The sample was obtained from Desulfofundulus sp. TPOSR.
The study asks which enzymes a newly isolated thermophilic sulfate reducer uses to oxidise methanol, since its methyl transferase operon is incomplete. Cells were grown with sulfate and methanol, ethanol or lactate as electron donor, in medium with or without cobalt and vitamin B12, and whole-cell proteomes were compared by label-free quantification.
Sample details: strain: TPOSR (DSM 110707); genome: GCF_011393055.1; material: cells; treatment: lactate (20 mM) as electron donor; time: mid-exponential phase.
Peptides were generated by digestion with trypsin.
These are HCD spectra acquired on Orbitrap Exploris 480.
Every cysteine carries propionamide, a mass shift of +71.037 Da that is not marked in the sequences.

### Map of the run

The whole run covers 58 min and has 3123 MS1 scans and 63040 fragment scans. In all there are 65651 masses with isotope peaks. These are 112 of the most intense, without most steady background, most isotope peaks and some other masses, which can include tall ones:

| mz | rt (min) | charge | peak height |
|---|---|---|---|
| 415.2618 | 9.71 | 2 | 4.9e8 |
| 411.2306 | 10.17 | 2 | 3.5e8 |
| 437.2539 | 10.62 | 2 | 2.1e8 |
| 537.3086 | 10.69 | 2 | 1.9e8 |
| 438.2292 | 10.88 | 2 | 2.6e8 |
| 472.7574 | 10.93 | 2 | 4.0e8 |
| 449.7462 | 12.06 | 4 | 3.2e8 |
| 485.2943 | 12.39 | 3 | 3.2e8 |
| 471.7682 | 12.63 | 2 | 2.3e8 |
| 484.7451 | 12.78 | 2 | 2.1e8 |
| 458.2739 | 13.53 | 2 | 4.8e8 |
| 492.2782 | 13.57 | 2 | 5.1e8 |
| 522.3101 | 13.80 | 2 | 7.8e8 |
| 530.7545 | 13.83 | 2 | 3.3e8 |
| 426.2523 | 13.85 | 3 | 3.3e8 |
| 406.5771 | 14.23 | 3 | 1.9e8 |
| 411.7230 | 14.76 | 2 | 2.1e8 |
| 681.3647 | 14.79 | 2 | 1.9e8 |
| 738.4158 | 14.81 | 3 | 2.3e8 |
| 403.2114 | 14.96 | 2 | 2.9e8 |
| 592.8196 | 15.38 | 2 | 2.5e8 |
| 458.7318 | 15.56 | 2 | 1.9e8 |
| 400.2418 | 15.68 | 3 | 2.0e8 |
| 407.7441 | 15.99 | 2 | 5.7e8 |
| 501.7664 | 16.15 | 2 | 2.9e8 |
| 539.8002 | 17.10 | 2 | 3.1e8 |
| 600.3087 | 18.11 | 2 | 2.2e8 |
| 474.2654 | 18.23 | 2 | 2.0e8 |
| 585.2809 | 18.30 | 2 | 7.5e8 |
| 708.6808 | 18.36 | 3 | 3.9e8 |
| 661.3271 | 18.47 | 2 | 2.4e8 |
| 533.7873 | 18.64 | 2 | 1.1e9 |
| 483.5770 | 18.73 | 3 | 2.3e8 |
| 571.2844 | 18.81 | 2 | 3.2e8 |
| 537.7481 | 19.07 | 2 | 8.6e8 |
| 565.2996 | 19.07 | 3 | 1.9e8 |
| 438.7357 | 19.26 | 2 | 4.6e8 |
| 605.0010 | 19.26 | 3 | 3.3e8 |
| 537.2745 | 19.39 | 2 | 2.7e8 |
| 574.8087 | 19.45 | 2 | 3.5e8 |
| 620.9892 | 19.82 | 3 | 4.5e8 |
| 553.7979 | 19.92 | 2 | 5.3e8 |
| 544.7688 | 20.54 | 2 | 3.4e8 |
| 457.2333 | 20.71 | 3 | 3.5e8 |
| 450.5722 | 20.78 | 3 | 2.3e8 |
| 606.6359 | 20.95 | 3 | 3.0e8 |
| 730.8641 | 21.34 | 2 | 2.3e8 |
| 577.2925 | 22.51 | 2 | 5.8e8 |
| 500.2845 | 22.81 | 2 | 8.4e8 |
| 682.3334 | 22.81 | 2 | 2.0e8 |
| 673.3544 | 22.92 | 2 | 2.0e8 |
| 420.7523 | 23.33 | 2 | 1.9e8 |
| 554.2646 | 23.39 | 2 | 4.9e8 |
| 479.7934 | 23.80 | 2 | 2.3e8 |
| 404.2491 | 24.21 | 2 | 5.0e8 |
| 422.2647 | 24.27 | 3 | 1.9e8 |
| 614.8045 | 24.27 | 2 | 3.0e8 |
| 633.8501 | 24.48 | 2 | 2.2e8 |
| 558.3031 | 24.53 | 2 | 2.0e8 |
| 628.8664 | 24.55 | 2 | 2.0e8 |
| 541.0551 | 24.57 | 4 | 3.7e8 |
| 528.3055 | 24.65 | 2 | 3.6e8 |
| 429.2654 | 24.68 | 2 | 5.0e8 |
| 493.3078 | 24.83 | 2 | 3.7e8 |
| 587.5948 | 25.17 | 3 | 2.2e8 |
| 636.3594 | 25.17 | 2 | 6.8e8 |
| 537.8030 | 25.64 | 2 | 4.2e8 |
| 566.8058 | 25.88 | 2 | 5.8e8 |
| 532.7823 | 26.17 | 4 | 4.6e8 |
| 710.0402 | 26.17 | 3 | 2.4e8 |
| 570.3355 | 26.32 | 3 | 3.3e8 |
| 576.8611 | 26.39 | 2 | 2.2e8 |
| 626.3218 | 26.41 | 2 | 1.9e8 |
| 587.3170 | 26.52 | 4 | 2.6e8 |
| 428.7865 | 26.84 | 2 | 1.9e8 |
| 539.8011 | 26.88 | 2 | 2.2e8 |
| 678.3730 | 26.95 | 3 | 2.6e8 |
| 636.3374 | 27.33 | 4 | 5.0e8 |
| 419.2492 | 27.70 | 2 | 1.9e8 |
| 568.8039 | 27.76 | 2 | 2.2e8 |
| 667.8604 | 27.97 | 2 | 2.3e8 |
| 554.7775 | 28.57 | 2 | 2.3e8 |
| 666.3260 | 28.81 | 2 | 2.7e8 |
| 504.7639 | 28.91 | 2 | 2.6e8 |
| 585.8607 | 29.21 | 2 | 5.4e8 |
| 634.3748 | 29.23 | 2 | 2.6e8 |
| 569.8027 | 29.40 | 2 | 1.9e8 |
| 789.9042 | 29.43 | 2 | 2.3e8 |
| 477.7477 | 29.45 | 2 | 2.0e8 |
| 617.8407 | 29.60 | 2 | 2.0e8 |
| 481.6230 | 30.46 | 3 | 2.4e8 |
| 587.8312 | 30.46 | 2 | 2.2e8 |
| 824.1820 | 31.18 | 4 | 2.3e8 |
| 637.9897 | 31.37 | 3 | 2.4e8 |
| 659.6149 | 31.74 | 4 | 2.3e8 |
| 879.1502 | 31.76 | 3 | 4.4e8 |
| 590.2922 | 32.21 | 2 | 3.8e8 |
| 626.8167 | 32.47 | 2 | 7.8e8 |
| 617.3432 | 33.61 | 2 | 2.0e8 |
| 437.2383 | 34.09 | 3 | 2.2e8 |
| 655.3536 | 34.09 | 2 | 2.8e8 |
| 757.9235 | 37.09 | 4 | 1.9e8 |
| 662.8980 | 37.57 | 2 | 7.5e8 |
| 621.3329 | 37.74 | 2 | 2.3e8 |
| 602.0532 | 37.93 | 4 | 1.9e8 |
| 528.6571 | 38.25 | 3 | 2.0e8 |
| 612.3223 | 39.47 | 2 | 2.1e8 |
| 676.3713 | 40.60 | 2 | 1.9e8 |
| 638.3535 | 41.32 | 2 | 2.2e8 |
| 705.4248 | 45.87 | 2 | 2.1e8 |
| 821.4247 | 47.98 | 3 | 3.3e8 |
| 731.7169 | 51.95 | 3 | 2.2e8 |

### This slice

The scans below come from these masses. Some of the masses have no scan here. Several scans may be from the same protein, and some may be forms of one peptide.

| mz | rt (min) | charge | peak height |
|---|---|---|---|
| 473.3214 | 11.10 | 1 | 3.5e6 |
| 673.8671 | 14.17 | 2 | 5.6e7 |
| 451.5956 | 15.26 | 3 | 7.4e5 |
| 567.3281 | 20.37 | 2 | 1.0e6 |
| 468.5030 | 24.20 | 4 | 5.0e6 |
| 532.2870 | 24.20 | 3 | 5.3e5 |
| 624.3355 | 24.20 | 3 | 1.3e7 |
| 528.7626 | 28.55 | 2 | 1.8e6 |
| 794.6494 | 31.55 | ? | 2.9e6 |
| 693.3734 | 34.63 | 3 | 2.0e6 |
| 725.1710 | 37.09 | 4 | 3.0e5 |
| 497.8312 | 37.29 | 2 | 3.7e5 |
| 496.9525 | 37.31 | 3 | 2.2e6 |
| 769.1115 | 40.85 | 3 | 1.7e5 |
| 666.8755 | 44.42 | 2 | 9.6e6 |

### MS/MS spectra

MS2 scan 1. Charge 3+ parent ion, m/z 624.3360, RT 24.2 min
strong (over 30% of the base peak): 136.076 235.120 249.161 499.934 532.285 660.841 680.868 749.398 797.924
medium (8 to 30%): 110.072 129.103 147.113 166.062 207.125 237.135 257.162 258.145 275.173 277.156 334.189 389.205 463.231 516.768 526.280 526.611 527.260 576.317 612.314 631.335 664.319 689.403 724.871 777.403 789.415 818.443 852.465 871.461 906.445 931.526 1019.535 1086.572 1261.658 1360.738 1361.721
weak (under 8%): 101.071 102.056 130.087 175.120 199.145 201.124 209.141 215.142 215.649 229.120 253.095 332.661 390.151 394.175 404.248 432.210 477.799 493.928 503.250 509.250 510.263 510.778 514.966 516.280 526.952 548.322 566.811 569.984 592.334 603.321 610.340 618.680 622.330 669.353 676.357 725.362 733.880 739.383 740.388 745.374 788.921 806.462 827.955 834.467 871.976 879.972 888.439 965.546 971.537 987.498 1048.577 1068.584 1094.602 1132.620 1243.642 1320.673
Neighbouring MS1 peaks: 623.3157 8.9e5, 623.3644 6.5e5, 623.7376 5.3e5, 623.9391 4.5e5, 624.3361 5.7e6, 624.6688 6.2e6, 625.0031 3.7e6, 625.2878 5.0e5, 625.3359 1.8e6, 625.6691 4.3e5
Peak identities: Imm-Q = 101.071, Imm-E = 102.056, Imm-H = 110.072, y1-H2O+ = 129.103, y1-NH3+ = 130.087, Imm-Y = 136.076, y1+ = 147.113, int. VE-CO = 201.124, int. PH-CO = 207.125, int. HV-CO = 209.141, int. VE = 229.120, int. PH = 235.120, int. HV = 237.135, a2+ = 249.161, int. HD = 253.095, y2-H2O+ = 257.162, y2-NH3+ = 258.145, y2+ = 275.173, b2+ = 277.156, y5++ = 332.661, int. PHV = 334.189, y6++ = 389.205, int. HHD = 390.151, int. PHVE = 463.231, y12+++ = 499.934, y4-H2O+ = 509.250, y4+ = 527.260, y13+++ = 532.285, y9++ = 566.811, y14+++ = 569.984, int. PHVEI = 576.317, b5+ = 610.340, y10-H2O++ = 622.330, y10++ = 631.335, y5+ = 664.319, y11++ = 680.868, int. PHVEII = 689.403, b6+ = 739.383, y12-H2O++ = 740.388, y12++ = 749.398, y6+ = 777.403, y13-H2O++ = 788.921, y13-NH3++ = 789.415, y13++ = 797.924, b7+ = 852.465, y7-H2O+ = 888.439, y7+ = 906.445, b8+ = 965.546, y8+ = 1019.535, b9+ = 1094.602, y9+ = 1132.620, y10-H2O+ = 1243.642, y10+ = 1261.658, y11+ = 1360.738
Leading candidate: YLPHVEIIELHHDQK - secure

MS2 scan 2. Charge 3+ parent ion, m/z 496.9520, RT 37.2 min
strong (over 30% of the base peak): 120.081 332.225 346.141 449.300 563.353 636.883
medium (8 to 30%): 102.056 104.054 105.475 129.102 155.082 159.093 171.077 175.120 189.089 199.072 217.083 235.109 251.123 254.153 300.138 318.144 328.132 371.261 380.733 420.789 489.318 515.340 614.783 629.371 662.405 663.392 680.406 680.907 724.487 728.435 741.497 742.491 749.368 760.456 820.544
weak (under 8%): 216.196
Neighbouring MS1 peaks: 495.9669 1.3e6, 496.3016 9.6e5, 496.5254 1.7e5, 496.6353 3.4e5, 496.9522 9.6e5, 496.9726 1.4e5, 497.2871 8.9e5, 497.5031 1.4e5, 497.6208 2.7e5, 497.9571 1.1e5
Peak identities: a1+ = 102.056, Imm-M = 104.054, Imm-F = 120.081, int. PG = 155.082, y1+ = 175.120, a2+ = 189.089, b2-H2O+ = 199.072, b2+ = 217.083, int. SF = 235.109, b3-H2O+ = 346.141, y6++ = 371.261, y7++ = 420.789, y8++ = 449.300, y9-NH3++ = 489.318, y4+ = 515.340, y10++ = 563.353, y11++ = 636.883, y12++ = 680.406, y12++ iso1 = 680.907, y6-NH3+ = 724.487, y6+ = 741.497
Leading candidate: ESFMPGVLLAIRR - secure

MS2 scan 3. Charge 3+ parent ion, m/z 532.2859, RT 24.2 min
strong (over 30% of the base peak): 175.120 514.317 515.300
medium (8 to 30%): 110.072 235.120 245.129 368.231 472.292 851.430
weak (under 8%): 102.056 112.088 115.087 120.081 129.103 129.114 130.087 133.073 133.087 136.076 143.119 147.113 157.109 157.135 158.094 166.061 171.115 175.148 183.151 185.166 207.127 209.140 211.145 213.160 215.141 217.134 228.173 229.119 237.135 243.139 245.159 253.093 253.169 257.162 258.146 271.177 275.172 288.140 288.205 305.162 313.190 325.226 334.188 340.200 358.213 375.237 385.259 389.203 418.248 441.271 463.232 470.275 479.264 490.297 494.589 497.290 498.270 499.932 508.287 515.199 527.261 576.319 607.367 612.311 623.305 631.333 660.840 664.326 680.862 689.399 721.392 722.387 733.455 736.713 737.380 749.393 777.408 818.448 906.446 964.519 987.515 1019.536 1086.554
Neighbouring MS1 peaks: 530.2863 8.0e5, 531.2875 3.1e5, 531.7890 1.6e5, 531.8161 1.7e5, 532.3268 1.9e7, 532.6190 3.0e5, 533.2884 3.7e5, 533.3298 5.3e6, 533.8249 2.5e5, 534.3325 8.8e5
Against scan 1, this peptide measures about 276.15 Da lighter. The two peak together, so the shorter may have broken off the longer in the ion source. Shared peaks include that scan's y6+, y6++, y7+, y8+, y10++, y11++, y12++ and y12+++. Shifted by that mass: scan 1's b5+ to 334.188 (b3+ here), b6+ to 463.232 (b4+ here), b7+ to 576.319 (b5+ here), b8+ to 689.399 (b6+ here), b9+ to 818.448 (b7+ here).
Peak identities: Imm-E = 102.056, Imm-H = 110.072, y1-H2O+ = 129.103, y1-NH3+ = 130.087, y1+ = 147.113, a2+ = 207.127, b2+ = 235.120, y2-H2O+ = 257.162, y2-NH3+ = 258.146, y2+ = 275.172, b3+ = 334.188, y6++ = 389.203, b4+ = 463.232, y12+++ = 499.932, y4+ = 527.261, b5+ = 576.319, y10++ = 631.333, b11++ = 660.840, y5+ = 664.326, y11++ = 680.862, b6+ = 689.399, y12++ = 749.393, y6+ = 777.408, b7+ = 818.448, y7+ = 906.446, y8+ = 1019.536
Leading candidate: PHVEIIELHHDQK - secure

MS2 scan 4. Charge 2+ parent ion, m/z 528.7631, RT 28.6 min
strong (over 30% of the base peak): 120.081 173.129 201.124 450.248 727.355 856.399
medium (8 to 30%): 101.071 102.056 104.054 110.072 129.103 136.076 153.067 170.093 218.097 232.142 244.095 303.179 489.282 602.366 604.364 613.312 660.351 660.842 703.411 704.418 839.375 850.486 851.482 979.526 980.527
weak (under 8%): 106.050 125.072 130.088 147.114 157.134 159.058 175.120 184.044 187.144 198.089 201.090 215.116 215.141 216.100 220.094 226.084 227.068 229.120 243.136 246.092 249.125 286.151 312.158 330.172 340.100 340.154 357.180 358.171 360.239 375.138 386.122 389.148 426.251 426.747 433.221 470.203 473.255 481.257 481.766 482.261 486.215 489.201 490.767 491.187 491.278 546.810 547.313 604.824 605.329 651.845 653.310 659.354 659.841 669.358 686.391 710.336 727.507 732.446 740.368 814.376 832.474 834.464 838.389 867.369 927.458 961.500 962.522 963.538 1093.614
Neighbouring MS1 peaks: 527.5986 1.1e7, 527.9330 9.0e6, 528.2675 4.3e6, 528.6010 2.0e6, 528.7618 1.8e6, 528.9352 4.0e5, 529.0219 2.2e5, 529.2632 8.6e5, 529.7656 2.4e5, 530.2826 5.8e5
Peak identities: Imm-E = 102.056, Imm-F = 120.081, Imm-Y = 136.076, a2+ = 173.129, y1+ = 175.120, b2+ = 201.124, y2-NH3+ = 215.116, int. LE-CO = 215.141, int. EN-CO = 216.100, int. EN-H2O = 226.084, y2+ = 232.142, int. LE = 243.136, int. EN = 244.095, y3-NH3+ = 286.151, y3+ = 303.179, b3-H2O+ = 312.158, int. LEN = 357.180, y4-NH3+ = 433.221, y4+ = 450.248, y5+ = 613.312, y6-NH3+ = 710.336, y6+ = 727.355, y7-H2O+ = 838.389, y7-NH3+ = 839.375, y7+ = 856.399
Leading candidate: SLENYFAGR - secure
Probable second peptide in the scan: NMQDIEFTIERGK, charge 3, m/z 527.60; its peaks: y1+ = 147.114, b2+ = 246.092, y3+ = 360.239, y4+ = 489.282, y5+ = 602.366, y6+ = 703.411, y7+ = 850.486, y8+ = 979.526

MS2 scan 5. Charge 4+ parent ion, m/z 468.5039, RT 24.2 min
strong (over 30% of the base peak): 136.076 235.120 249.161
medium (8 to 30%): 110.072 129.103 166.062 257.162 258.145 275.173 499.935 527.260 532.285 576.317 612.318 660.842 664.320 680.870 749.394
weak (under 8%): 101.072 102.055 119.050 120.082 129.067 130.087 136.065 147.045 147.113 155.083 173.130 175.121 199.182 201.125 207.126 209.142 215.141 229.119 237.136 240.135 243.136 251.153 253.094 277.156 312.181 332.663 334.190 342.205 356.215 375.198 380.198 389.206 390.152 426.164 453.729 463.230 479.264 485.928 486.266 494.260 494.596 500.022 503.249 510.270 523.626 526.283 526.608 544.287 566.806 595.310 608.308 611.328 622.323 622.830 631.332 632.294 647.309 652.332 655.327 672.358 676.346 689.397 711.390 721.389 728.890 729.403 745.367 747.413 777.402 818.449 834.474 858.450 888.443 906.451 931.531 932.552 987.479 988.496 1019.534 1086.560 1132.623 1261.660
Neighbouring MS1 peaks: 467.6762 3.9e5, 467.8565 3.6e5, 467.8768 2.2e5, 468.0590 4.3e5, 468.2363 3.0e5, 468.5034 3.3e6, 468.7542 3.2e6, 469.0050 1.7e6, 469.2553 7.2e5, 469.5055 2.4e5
Same neutral mass as scan 1, in a different charge state and at about the same time. Recurring here: scan 1's y8+, y9+, y10+, y10++, y11++, y12++, y12+++ and y13+++.
Peak identities: Imm-Q = 101.072, Imm-E = 102.055, Imm-H = 110.072, y1-H2O+ = 129.103, y1-NH3+ = 130.087, Imm-Y = 136.076, y1+ = 147.113, int. VE-CO = 201.125, int. PH-CO = 207.126, int. HV-CO = 209.142, int. EI-CO = 215.141, int. VE = 229.119, int. PH = 235.120, int. HV = 237.136, int. EI = 243.136, a2+ = 249.161, int. LH = 251.153, int. HD = 253.094, y2-H2O+ = 257.162, y2-NH3+ = 258.145, y2+ = 275.173, b2+ = 277.156, y5++ = 332.663, int. PHV = 334.190, int. VEI = 342.205, y6-H2O++ = 380.198, y6++ = 389.206, int. HHD = 390.152, y7++ = 453.729, int. PHVE = 463.230, int. HVEI = 479.264, y12+++ = 499.935, y8++ = 510.270, y4+ = 527.260, y13+++ = 532.285, int. PHVEI = 576.317, y10-H2O++ = 622.323, y10-H2O++ iso1 = 622.830, y10++ = 631.332, y5+ = 664.320, y11-NH3++ = 672.358, y11++ = 680.870, int. PHVEII = 689.397, y12++ = 749.394, y6+ = 777.402, y7-H2O+ = 888.443, y7+ = 906.451, y8+ = 1019.534, y9+ = 1132.623, y10+ = 1261.660
Leading candidate: YLPHVEIIELHHDQK - secure

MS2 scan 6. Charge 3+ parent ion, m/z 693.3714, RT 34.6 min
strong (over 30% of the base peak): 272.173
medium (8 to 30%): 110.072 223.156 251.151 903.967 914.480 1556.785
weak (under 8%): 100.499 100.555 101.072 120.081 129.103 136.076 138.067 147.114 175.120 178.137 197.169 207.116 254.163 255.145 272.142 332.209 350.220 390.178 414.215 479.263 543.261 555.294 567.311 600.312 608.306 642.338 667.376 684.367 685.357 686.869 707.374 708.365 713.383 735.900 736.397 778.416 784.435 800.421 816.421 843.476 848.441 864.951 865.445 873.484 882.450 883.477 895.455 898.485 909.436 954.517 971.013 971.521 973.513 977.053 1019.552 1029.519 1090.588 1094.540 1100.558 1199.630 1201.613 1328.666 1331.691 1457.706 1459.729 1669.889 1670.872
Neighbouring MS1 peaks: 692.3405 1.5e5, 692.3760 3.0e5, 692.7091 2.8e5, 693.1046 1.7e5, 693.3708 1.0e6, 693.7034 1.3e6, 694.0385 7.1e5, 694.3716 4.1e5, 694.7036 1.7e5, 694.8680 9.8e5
Peak identities: Imm-H = 110.072, y1+ = 175.120, a2+ = 223.156, b2+ = 251.151, y2-H2O+ = 254.163, y2-NH3+ = 255.145, y2+ = 272.173, b3-H2O+ = 332.209, b3+ = 350.220, b4+ = 479.263, b5+ = 608.306, y12-NH3++ = 642.338, b6+ = 707.374, y14++ = 735.900, y14++ iso1 = 736.397, b7+ = 778.416, y15++ = 800.421, y16++ = 864.951, y16++ iso1 = 865.445, b17-NH3++ = 895.455, b17++ = 903.967, y17++ = 914.480, y18++ = 971.013, y18++ iso1 = 971.521, b10+ = 1094.540
Leading candidate: HIVEEVAMNAISAAVRDPR - secure

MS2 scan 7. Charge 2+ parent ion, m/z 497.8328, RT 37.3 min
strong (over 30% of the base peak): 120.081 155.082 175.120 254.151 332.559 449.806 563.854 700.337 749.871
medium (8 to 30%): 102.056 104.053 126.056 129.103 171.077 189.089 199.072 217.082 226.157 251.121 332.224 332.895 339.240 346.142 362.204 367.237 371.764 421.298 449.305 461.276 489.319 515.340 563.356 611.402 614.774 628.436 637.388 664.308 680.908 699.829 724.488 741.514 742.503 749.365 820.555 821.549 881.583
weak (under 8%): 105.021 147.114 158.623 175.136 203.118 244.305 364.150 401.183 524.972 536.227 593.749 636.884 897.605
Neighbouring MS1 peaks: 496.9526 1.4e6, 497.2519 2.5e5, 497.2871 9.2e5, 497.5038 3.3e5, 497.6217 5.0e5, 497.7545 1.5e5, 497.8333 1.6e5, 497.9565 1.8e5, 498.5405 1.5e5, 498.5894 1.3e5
Against scan 2, this peptide measures about 494.18 Da lighter. The two peak together, so the shorter may have broken off the longer in the ion source. The peaks in common include scan 2's y1+, y4+, y6+ and y8++.
Peak identities: b2+ = 155.082, y1+ = 175.120, a3+ = 226.157, b3+ = 254.151, a4+ = 339.240, b4+ = 367.237, y8++ = 449.305, prec-NH3++ = 489.319, y4+ = 515.340, y5-NH3+ = 611.402, y5+ = 628.436, y6-NH3+ = 724.488, y6+ = 741.514, b8+ = 820.555, y8+ = 897.605
Leading candidate: PGVLLAIRR - secure

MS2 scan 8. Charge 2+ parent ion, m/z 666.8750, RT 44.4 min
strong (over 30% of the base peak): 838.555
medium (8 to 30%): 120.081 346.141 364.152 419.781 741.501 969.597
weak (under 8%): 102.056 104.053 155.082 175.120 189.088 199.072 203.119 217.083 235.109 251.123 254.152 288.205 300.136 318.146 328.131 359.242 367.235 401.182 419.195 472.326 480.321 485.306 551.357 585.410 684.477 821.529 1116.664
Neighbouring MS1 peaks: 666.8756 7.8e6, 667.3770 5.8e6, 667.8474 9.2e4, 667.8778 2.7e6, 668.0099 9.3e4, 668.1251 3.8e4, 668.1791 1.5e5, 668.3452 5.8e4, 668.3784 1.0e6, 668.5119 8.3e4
Relative to scan 2, the neutral mass is about 156.10 Da lighter. Recurring here: that scan's b2+ and y1+. Moved by the same mass, divided by the ion's charge: that scan's y4+ to 359.242 (y3+ here), y6+ to 585.410 (y5+ here), y10++ to 485.306 (y9++ here).
Peak identities: a1+ = 102.056, Imm-M = 104.053, Imm-F = 120.081, int. PG = 155.082, y1+ = 175.120, a2+ = 189.088, b2-H2O+ = 199.072, b2+ = 217.083, int. SF = 235.109, int. PGV = 254.152, y2+ = 288.205, b3-H2O+ = 346.141, y3+ = 359.242, b3+ = 364.152, int. PGVL = 367.235, y8++ = 419.781, y4+ = 472.326, int. PGVLL = 480.321, y9++ = 485.306, int. PGVLLA = 551.357, y5+ = 585.410, y6+ = 684.477, y7+ = 741.501, y8-NH3+ = 821.529, y8+ = 838.555, y9+ = 969.597, y10+ = 1116.664
Leading candidate: ESFMPGVLLAIR - secure

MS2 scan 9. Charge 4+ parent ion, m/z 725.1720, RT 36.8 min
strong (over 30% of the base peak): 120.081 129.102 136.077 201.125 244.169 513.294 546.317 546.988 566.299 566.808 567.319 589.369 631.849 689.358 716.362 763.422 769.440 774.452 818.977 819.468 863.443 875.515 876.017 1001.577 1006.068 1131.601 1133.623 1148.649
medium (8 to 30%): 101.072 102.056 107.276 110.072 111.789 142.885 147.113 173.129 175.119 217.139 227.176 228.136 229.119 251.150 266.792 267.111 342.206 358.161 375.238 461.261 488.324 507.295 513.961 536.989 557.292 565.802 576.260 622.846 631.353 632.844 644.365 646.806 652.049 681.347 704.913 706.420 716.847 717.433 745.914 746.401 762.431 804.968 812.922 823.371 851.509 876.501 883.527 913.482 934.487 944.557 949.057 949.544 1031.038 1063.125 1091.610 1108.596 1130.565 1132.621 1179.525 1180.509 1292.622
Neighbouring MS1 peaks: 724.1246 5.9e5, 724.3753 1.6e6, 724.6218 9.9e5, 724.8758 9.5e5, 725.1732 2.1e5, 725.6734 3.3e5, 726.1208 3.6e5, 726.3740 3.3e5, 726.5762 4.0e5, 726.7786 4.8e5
Peak identities: Imm-Q = 101.072, Imm-E = 102.056, Imm-H = 110.072, Imm-F = 120.081, y1+ = 175.119, int. GGL = 228.136, b2+ = 251.150, int. EVI = 342.206, y3+ = 375.238, y4+ = 488.324, b14+++ = 513.294, b15+++ = 546.317, y5+ = 589.369, y12-NH3++ = 622.846, b18+++ = 652.049, b13++ = 704.913, y6+ = 717.433, b14++ = 769.440, y7+ = 774.452, b15++ = 818.977, b16++ = 875.515, b16++ iso1 = 876.017, y9+ = 944.557, b17++ = 949.057, y10+ = 1001.577, b19++ = 1006.068, y11-NH3+ = 1131.601, y11+ = 1148.649
Leading candidate: IHSVRLPGLVAHQEVIFGGLGQTLSIR - secure

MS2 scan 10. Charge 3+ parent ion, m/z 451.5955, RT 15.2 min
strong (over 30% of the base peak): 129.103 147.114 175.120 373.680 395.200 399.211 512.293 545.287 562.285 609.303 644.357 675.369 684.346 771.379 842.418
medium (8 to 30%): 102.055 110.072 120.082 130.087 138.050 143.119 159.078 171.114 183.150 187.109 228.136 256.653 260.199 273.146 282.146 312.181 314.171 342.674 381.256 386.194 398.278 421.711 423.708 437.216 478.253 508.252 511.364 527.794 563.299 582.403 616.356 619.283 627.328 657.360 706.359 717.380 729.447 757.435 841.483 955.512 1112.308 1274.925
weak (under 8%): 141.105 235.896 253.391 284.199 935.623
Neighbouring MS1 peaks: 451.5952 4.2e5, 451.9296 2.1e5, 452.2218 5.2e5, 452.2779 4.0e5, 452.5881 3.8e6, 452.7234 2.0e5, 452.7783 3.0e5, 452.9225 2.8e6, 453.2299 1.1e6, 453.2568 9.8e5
Peak identities: Imm-H = 110.072, b3-H2O++ = 141.105, int. VA-CO = 143.119, int. AS = 159.078, int. VA = 171.114, y1+ = 175.120, y4++ = 256.653, int. AVL = 284.199, y2+ = 312.181, y5++ = 314.171, y6++ = 342.674, b4-NH3+ = 381.256, y7++ = 386.194, b4+ = 398.278, y3+ = 399.211, y8++ = 421.711, y9++ = 478.253, b5+ = 511.364, y4+ = 512.293, y10++ = 527.794, y11++ = 563.299, b6+ = 582.403, y5+ = 627.328, y6+ = 684.346, y7+ = 771.379, b9+ = 841.483, y8+ = 842.418, y9+ = 955.512
Leading candidate: KVAVLASGDLSHR - secure

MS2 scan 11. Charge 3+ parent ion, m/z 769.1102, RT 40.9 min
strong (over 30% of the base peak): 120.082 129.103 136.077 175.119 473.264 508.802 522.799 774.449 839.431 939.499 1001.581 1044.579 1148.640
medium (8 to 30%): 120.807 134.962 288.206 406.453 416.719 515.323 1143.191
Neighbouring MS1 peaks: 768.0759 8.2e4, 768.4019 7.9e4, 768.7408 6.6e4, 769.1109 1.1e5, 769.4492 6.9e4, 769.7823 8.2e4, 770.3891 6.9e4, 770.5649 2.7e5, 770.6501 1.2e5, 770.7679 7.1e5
Against scan 9, this peptide measures about 592.35 Da lighter. Recurring here: that scan's y1+, y7+, y10+ and y11+. Shifted by that mass, divided by the ion's charge: scan 9's b14++ to 473.264 (b9++ here), b15++ to 522.799 (b10++ here).
Peak identities: Imm-F = 120.082, y1+ = 175.119, y2+ = 288.206, b9++ = 473.264, b10++ = 522.799, y7+ = 774.449, y10+ = 1001.581, b10+ = 1044.579, y11+ = 1148.640
Leading candidate: LPGLVAHQEVIFGGLGQTLSIR - probable

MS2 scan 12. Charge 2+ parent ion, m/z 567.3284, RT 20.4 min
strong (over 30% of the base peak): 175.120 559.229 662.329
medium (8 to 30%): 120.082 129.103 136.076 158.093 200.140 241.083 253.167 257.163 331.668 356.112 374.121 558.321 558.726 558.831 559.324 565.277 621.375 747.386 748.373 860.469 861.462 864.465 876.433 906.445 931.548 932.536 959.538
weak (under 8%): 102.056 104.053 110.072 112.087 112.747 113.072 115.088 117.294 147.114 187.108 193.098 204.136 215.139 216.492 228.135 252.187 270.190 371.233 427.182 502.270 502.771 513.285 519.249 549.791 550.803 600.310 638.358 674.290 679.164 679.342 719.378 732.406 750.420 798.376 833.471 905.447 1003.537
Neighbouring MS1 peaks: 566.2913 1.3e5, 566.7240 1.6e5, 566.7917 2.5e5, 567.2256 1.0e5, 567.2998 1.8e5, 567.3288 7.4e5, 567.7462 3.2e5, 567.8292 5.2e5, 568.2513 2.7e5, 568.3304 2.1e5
Peak identities: Imm-E = 102.056, Imm-R-NH3 = 112.087, Imm-F = 120.082, y1-NH3+ = 158.093, y1+ = 175.120, b2-H2O+ = 252.187, b2-NH3+ = 253.167, y2-NH3+ = 257.163, b2+ = 270.190, y8-NH3++ = 502.270, y8-NH3++ iso1 = 502.771, b4+ = 513.285, prec-H2O++ = 558.321, b5+ = 600.310, y5+ = 621.375, y6-H2O+ = 732.406, b6+ = 747.386, y6+ = 750.420, b7+ = 860.469, y7+ = 864.465, a8+ = 931.548, b8+ = 959.538, y8-NH3+ = 1003.537
Leading candidate: LRNESFLVR - secure

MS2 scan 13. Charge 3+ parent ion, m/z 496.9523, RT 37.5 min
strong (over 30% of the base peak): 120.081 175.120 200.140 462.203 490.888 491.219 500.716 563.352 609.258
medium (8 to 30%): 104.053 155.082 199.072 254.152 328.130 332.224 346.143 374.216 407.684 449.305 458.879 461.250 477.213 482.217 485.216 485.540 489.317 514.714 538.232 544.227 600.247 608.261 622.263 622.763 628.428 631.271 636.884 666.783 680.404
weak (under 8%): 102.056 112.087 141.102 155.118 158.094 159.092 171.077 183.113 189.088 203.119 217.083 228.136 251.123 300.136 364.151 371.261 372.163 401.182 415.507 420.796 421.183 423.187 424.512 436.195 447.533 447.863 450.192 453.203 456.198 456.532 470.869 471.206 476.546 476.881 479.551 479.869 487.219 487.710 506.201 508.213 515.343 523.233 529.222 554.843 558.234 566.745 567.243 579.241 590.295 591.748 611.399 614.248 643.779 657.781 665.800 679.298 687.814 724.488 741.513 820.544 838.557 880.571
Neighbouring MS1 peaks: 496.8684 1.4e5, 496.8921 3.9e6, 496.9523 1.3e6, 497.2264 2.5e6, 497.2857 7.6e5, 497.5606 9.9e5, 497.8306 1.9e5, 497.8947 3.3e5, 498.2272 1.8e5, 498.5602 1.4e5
Same precursor as scan 2 and at about the same time. Shared peaks include scan 2's y4+, y6+, y6++, y7++, y8++, y10++, y11++ and y12++.
Peak identities: a1+ = 102.056, Imm-M = 104.053, Imm-R-NH3 = 112.087, Imm-F = 120.081, y1-NH3+ = 158.094, y1+ = 175.120, a2+ = 189.088, b2-H2O+ = 199.072, b2+ = 217.083, int. PGV = 254.152, b3-H2O+ = 346.143, b3+ = 364.151, y6++ = 371.261, y7++ = 420.796, y8++ = 449.305, y9-NH3++ = 489.317, y4+ = 515.343, y10-NH3++ = 554.843, y10++ = 563.352, y5-NH3+ = 611.399, y5+ = 628.428, y11++ = 636.884, y12++ = 680.404, y6-NH3+ = 724.488, y6+ = 741.513, y8-NH3+ = 880.571
Leading candidate: ESFMPGVLLAIRR - secure

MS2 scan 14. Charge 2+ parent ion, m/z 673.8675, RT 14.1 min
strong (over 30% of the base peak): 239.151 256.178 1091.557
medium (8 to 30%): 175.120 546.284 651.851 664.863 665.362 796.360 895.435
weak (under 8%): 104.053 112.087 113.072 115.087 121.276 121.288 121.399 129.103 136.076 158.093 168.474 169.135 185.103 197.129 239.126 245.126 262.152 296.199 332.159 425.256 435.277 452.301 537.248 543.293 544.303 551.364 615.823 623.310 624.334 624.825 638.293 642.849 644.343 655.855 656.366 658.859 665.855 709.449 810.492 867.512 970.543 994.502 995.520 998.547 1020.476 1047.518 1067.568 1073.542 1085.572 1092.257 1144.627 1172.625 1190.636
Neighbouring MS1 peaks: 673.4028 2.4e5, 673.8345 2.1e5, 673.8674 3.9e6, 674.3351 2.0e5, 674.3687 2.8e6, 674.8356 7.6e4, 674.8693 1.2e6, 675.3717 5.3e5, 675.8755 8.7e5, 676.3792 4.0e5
Peak identities: Imm-M = 104.053, Imm-R-NH3 = 112.087, y1-NH3+ = 158.093, int. PV-CO = 169.135, y1+ = 175.120, int. PV = 197.129, b2-NH3+ = 239.151, y2-NH3+ = 245.126, b2+ = 256.178, y2+ = 262.152, int. PVV = 296.199, y3-NH3+ = 332.159, b9-H2O++ = 425.256, b4-NH3+ = 435.277, b4+ = 452.301, y5+ = 537.248, b11++ = 543.293, y11++ = 546.284, b5+ = 551.364, y12-NH3++ = 615.823, y12++ = 624.334, y6+ = 638.293, prec-H2O++ = 664.863, prec-NH3++ = 665.362, b7+ = 709.449, y8+ = 796.360, b8+ = 810.492, b9+ = 867.512, y9+ = 895.435, y10+ = 994.502, b10+ = 998.547, b11-H2O+ = 1067.568, y11-H2O+ = 1073.542, b11+ = 1085.572, y11+ = 1091.557, a12+ = 1144.627, b12+ = 1172.625
Leading candidate: VRPVVGTTGMSSR - secure

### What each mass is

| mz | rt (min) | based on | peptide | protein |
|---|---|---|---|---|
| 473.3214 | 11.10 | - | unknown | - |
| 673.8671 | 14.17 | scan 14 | VRPVVGTTGMSSR | dapB |
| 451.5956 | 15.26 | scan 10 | KVAVLASGDLSHR | Uncharacterized protein, PH0010 family/AmmeMemoRadiSam system protein A/AmmeMemoRadiSam system protein B (A0A1M6GT29) |
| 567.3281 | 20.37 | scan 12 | LRNESFLVR | Uncharacterized protein, PH0010 family/AmmeMemoRadiSam system protein A/AmmeMemoRadiSam system protein B (A0A1M6GT29) |
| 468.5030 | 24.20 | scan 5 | YLPHVEIIELHHDQK | dapB |
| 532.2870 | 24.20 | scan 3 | PHVEIIELHHDQK | dapB |
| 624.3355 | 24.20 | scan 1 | YLPHVEIIELHHDQK | dapB |
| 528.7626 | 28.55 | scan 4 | SLENYFAGR | Uncharacterized protein, PH0010 family/AmmeMemoRadiSam system protein A/AmmeMemoRadiSam system protein B (A0A1M6GT29) |
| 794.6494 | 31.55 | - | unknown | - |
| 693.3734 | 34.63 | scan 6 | HIVEEVAMNAISAAVRDPR | Uncharacterized protein, PH0010 family/AmmeMemoRadiSam system protein A/AmmeMemoRadiSam system protein B (A0A1M6GT29) |
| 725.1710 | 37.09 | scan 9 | IHSVRLPGLVAHQEVIFGGLGQTLSIR | dapB |
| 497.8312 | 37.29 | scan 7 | PGVLLAIRR | dapB |
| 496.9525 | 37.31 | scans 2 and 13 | ESFMPGVLLAIRR | dapB |
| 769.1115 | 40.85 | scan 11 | LPGLVAHQEVIFGGLGQTLSIR | dapB |
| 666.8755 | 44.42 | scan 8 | ESFMPGVLLAIR | dapB |

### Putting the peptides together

- Scans 1, 2, 3, 5, 7, 8, 9, 11, 13 and 14: 8 peptides of 4-hydroxy-tetrahydrodipicolinate reductase (dapB, A0A1M6B6A5, Desulfofundulus thermosubterraneus). These scans cover residues 80-92, 131-145, 192-218 and 225-237 of its 254 residues.
- Scans 4, 6, 10 and 12: 4 peptides of Uncharacterized protein, PH0010 family/AmmeMemoRadiSam system protein A/AmmeMemoRadiSam system protein B (SAMN02745219_01822, A0A1M6GT29, Desulfofundulus thermosubterraneus). These scans cover residues 175-187, 297-305, 310-318 and 360-378 of its 467 residues.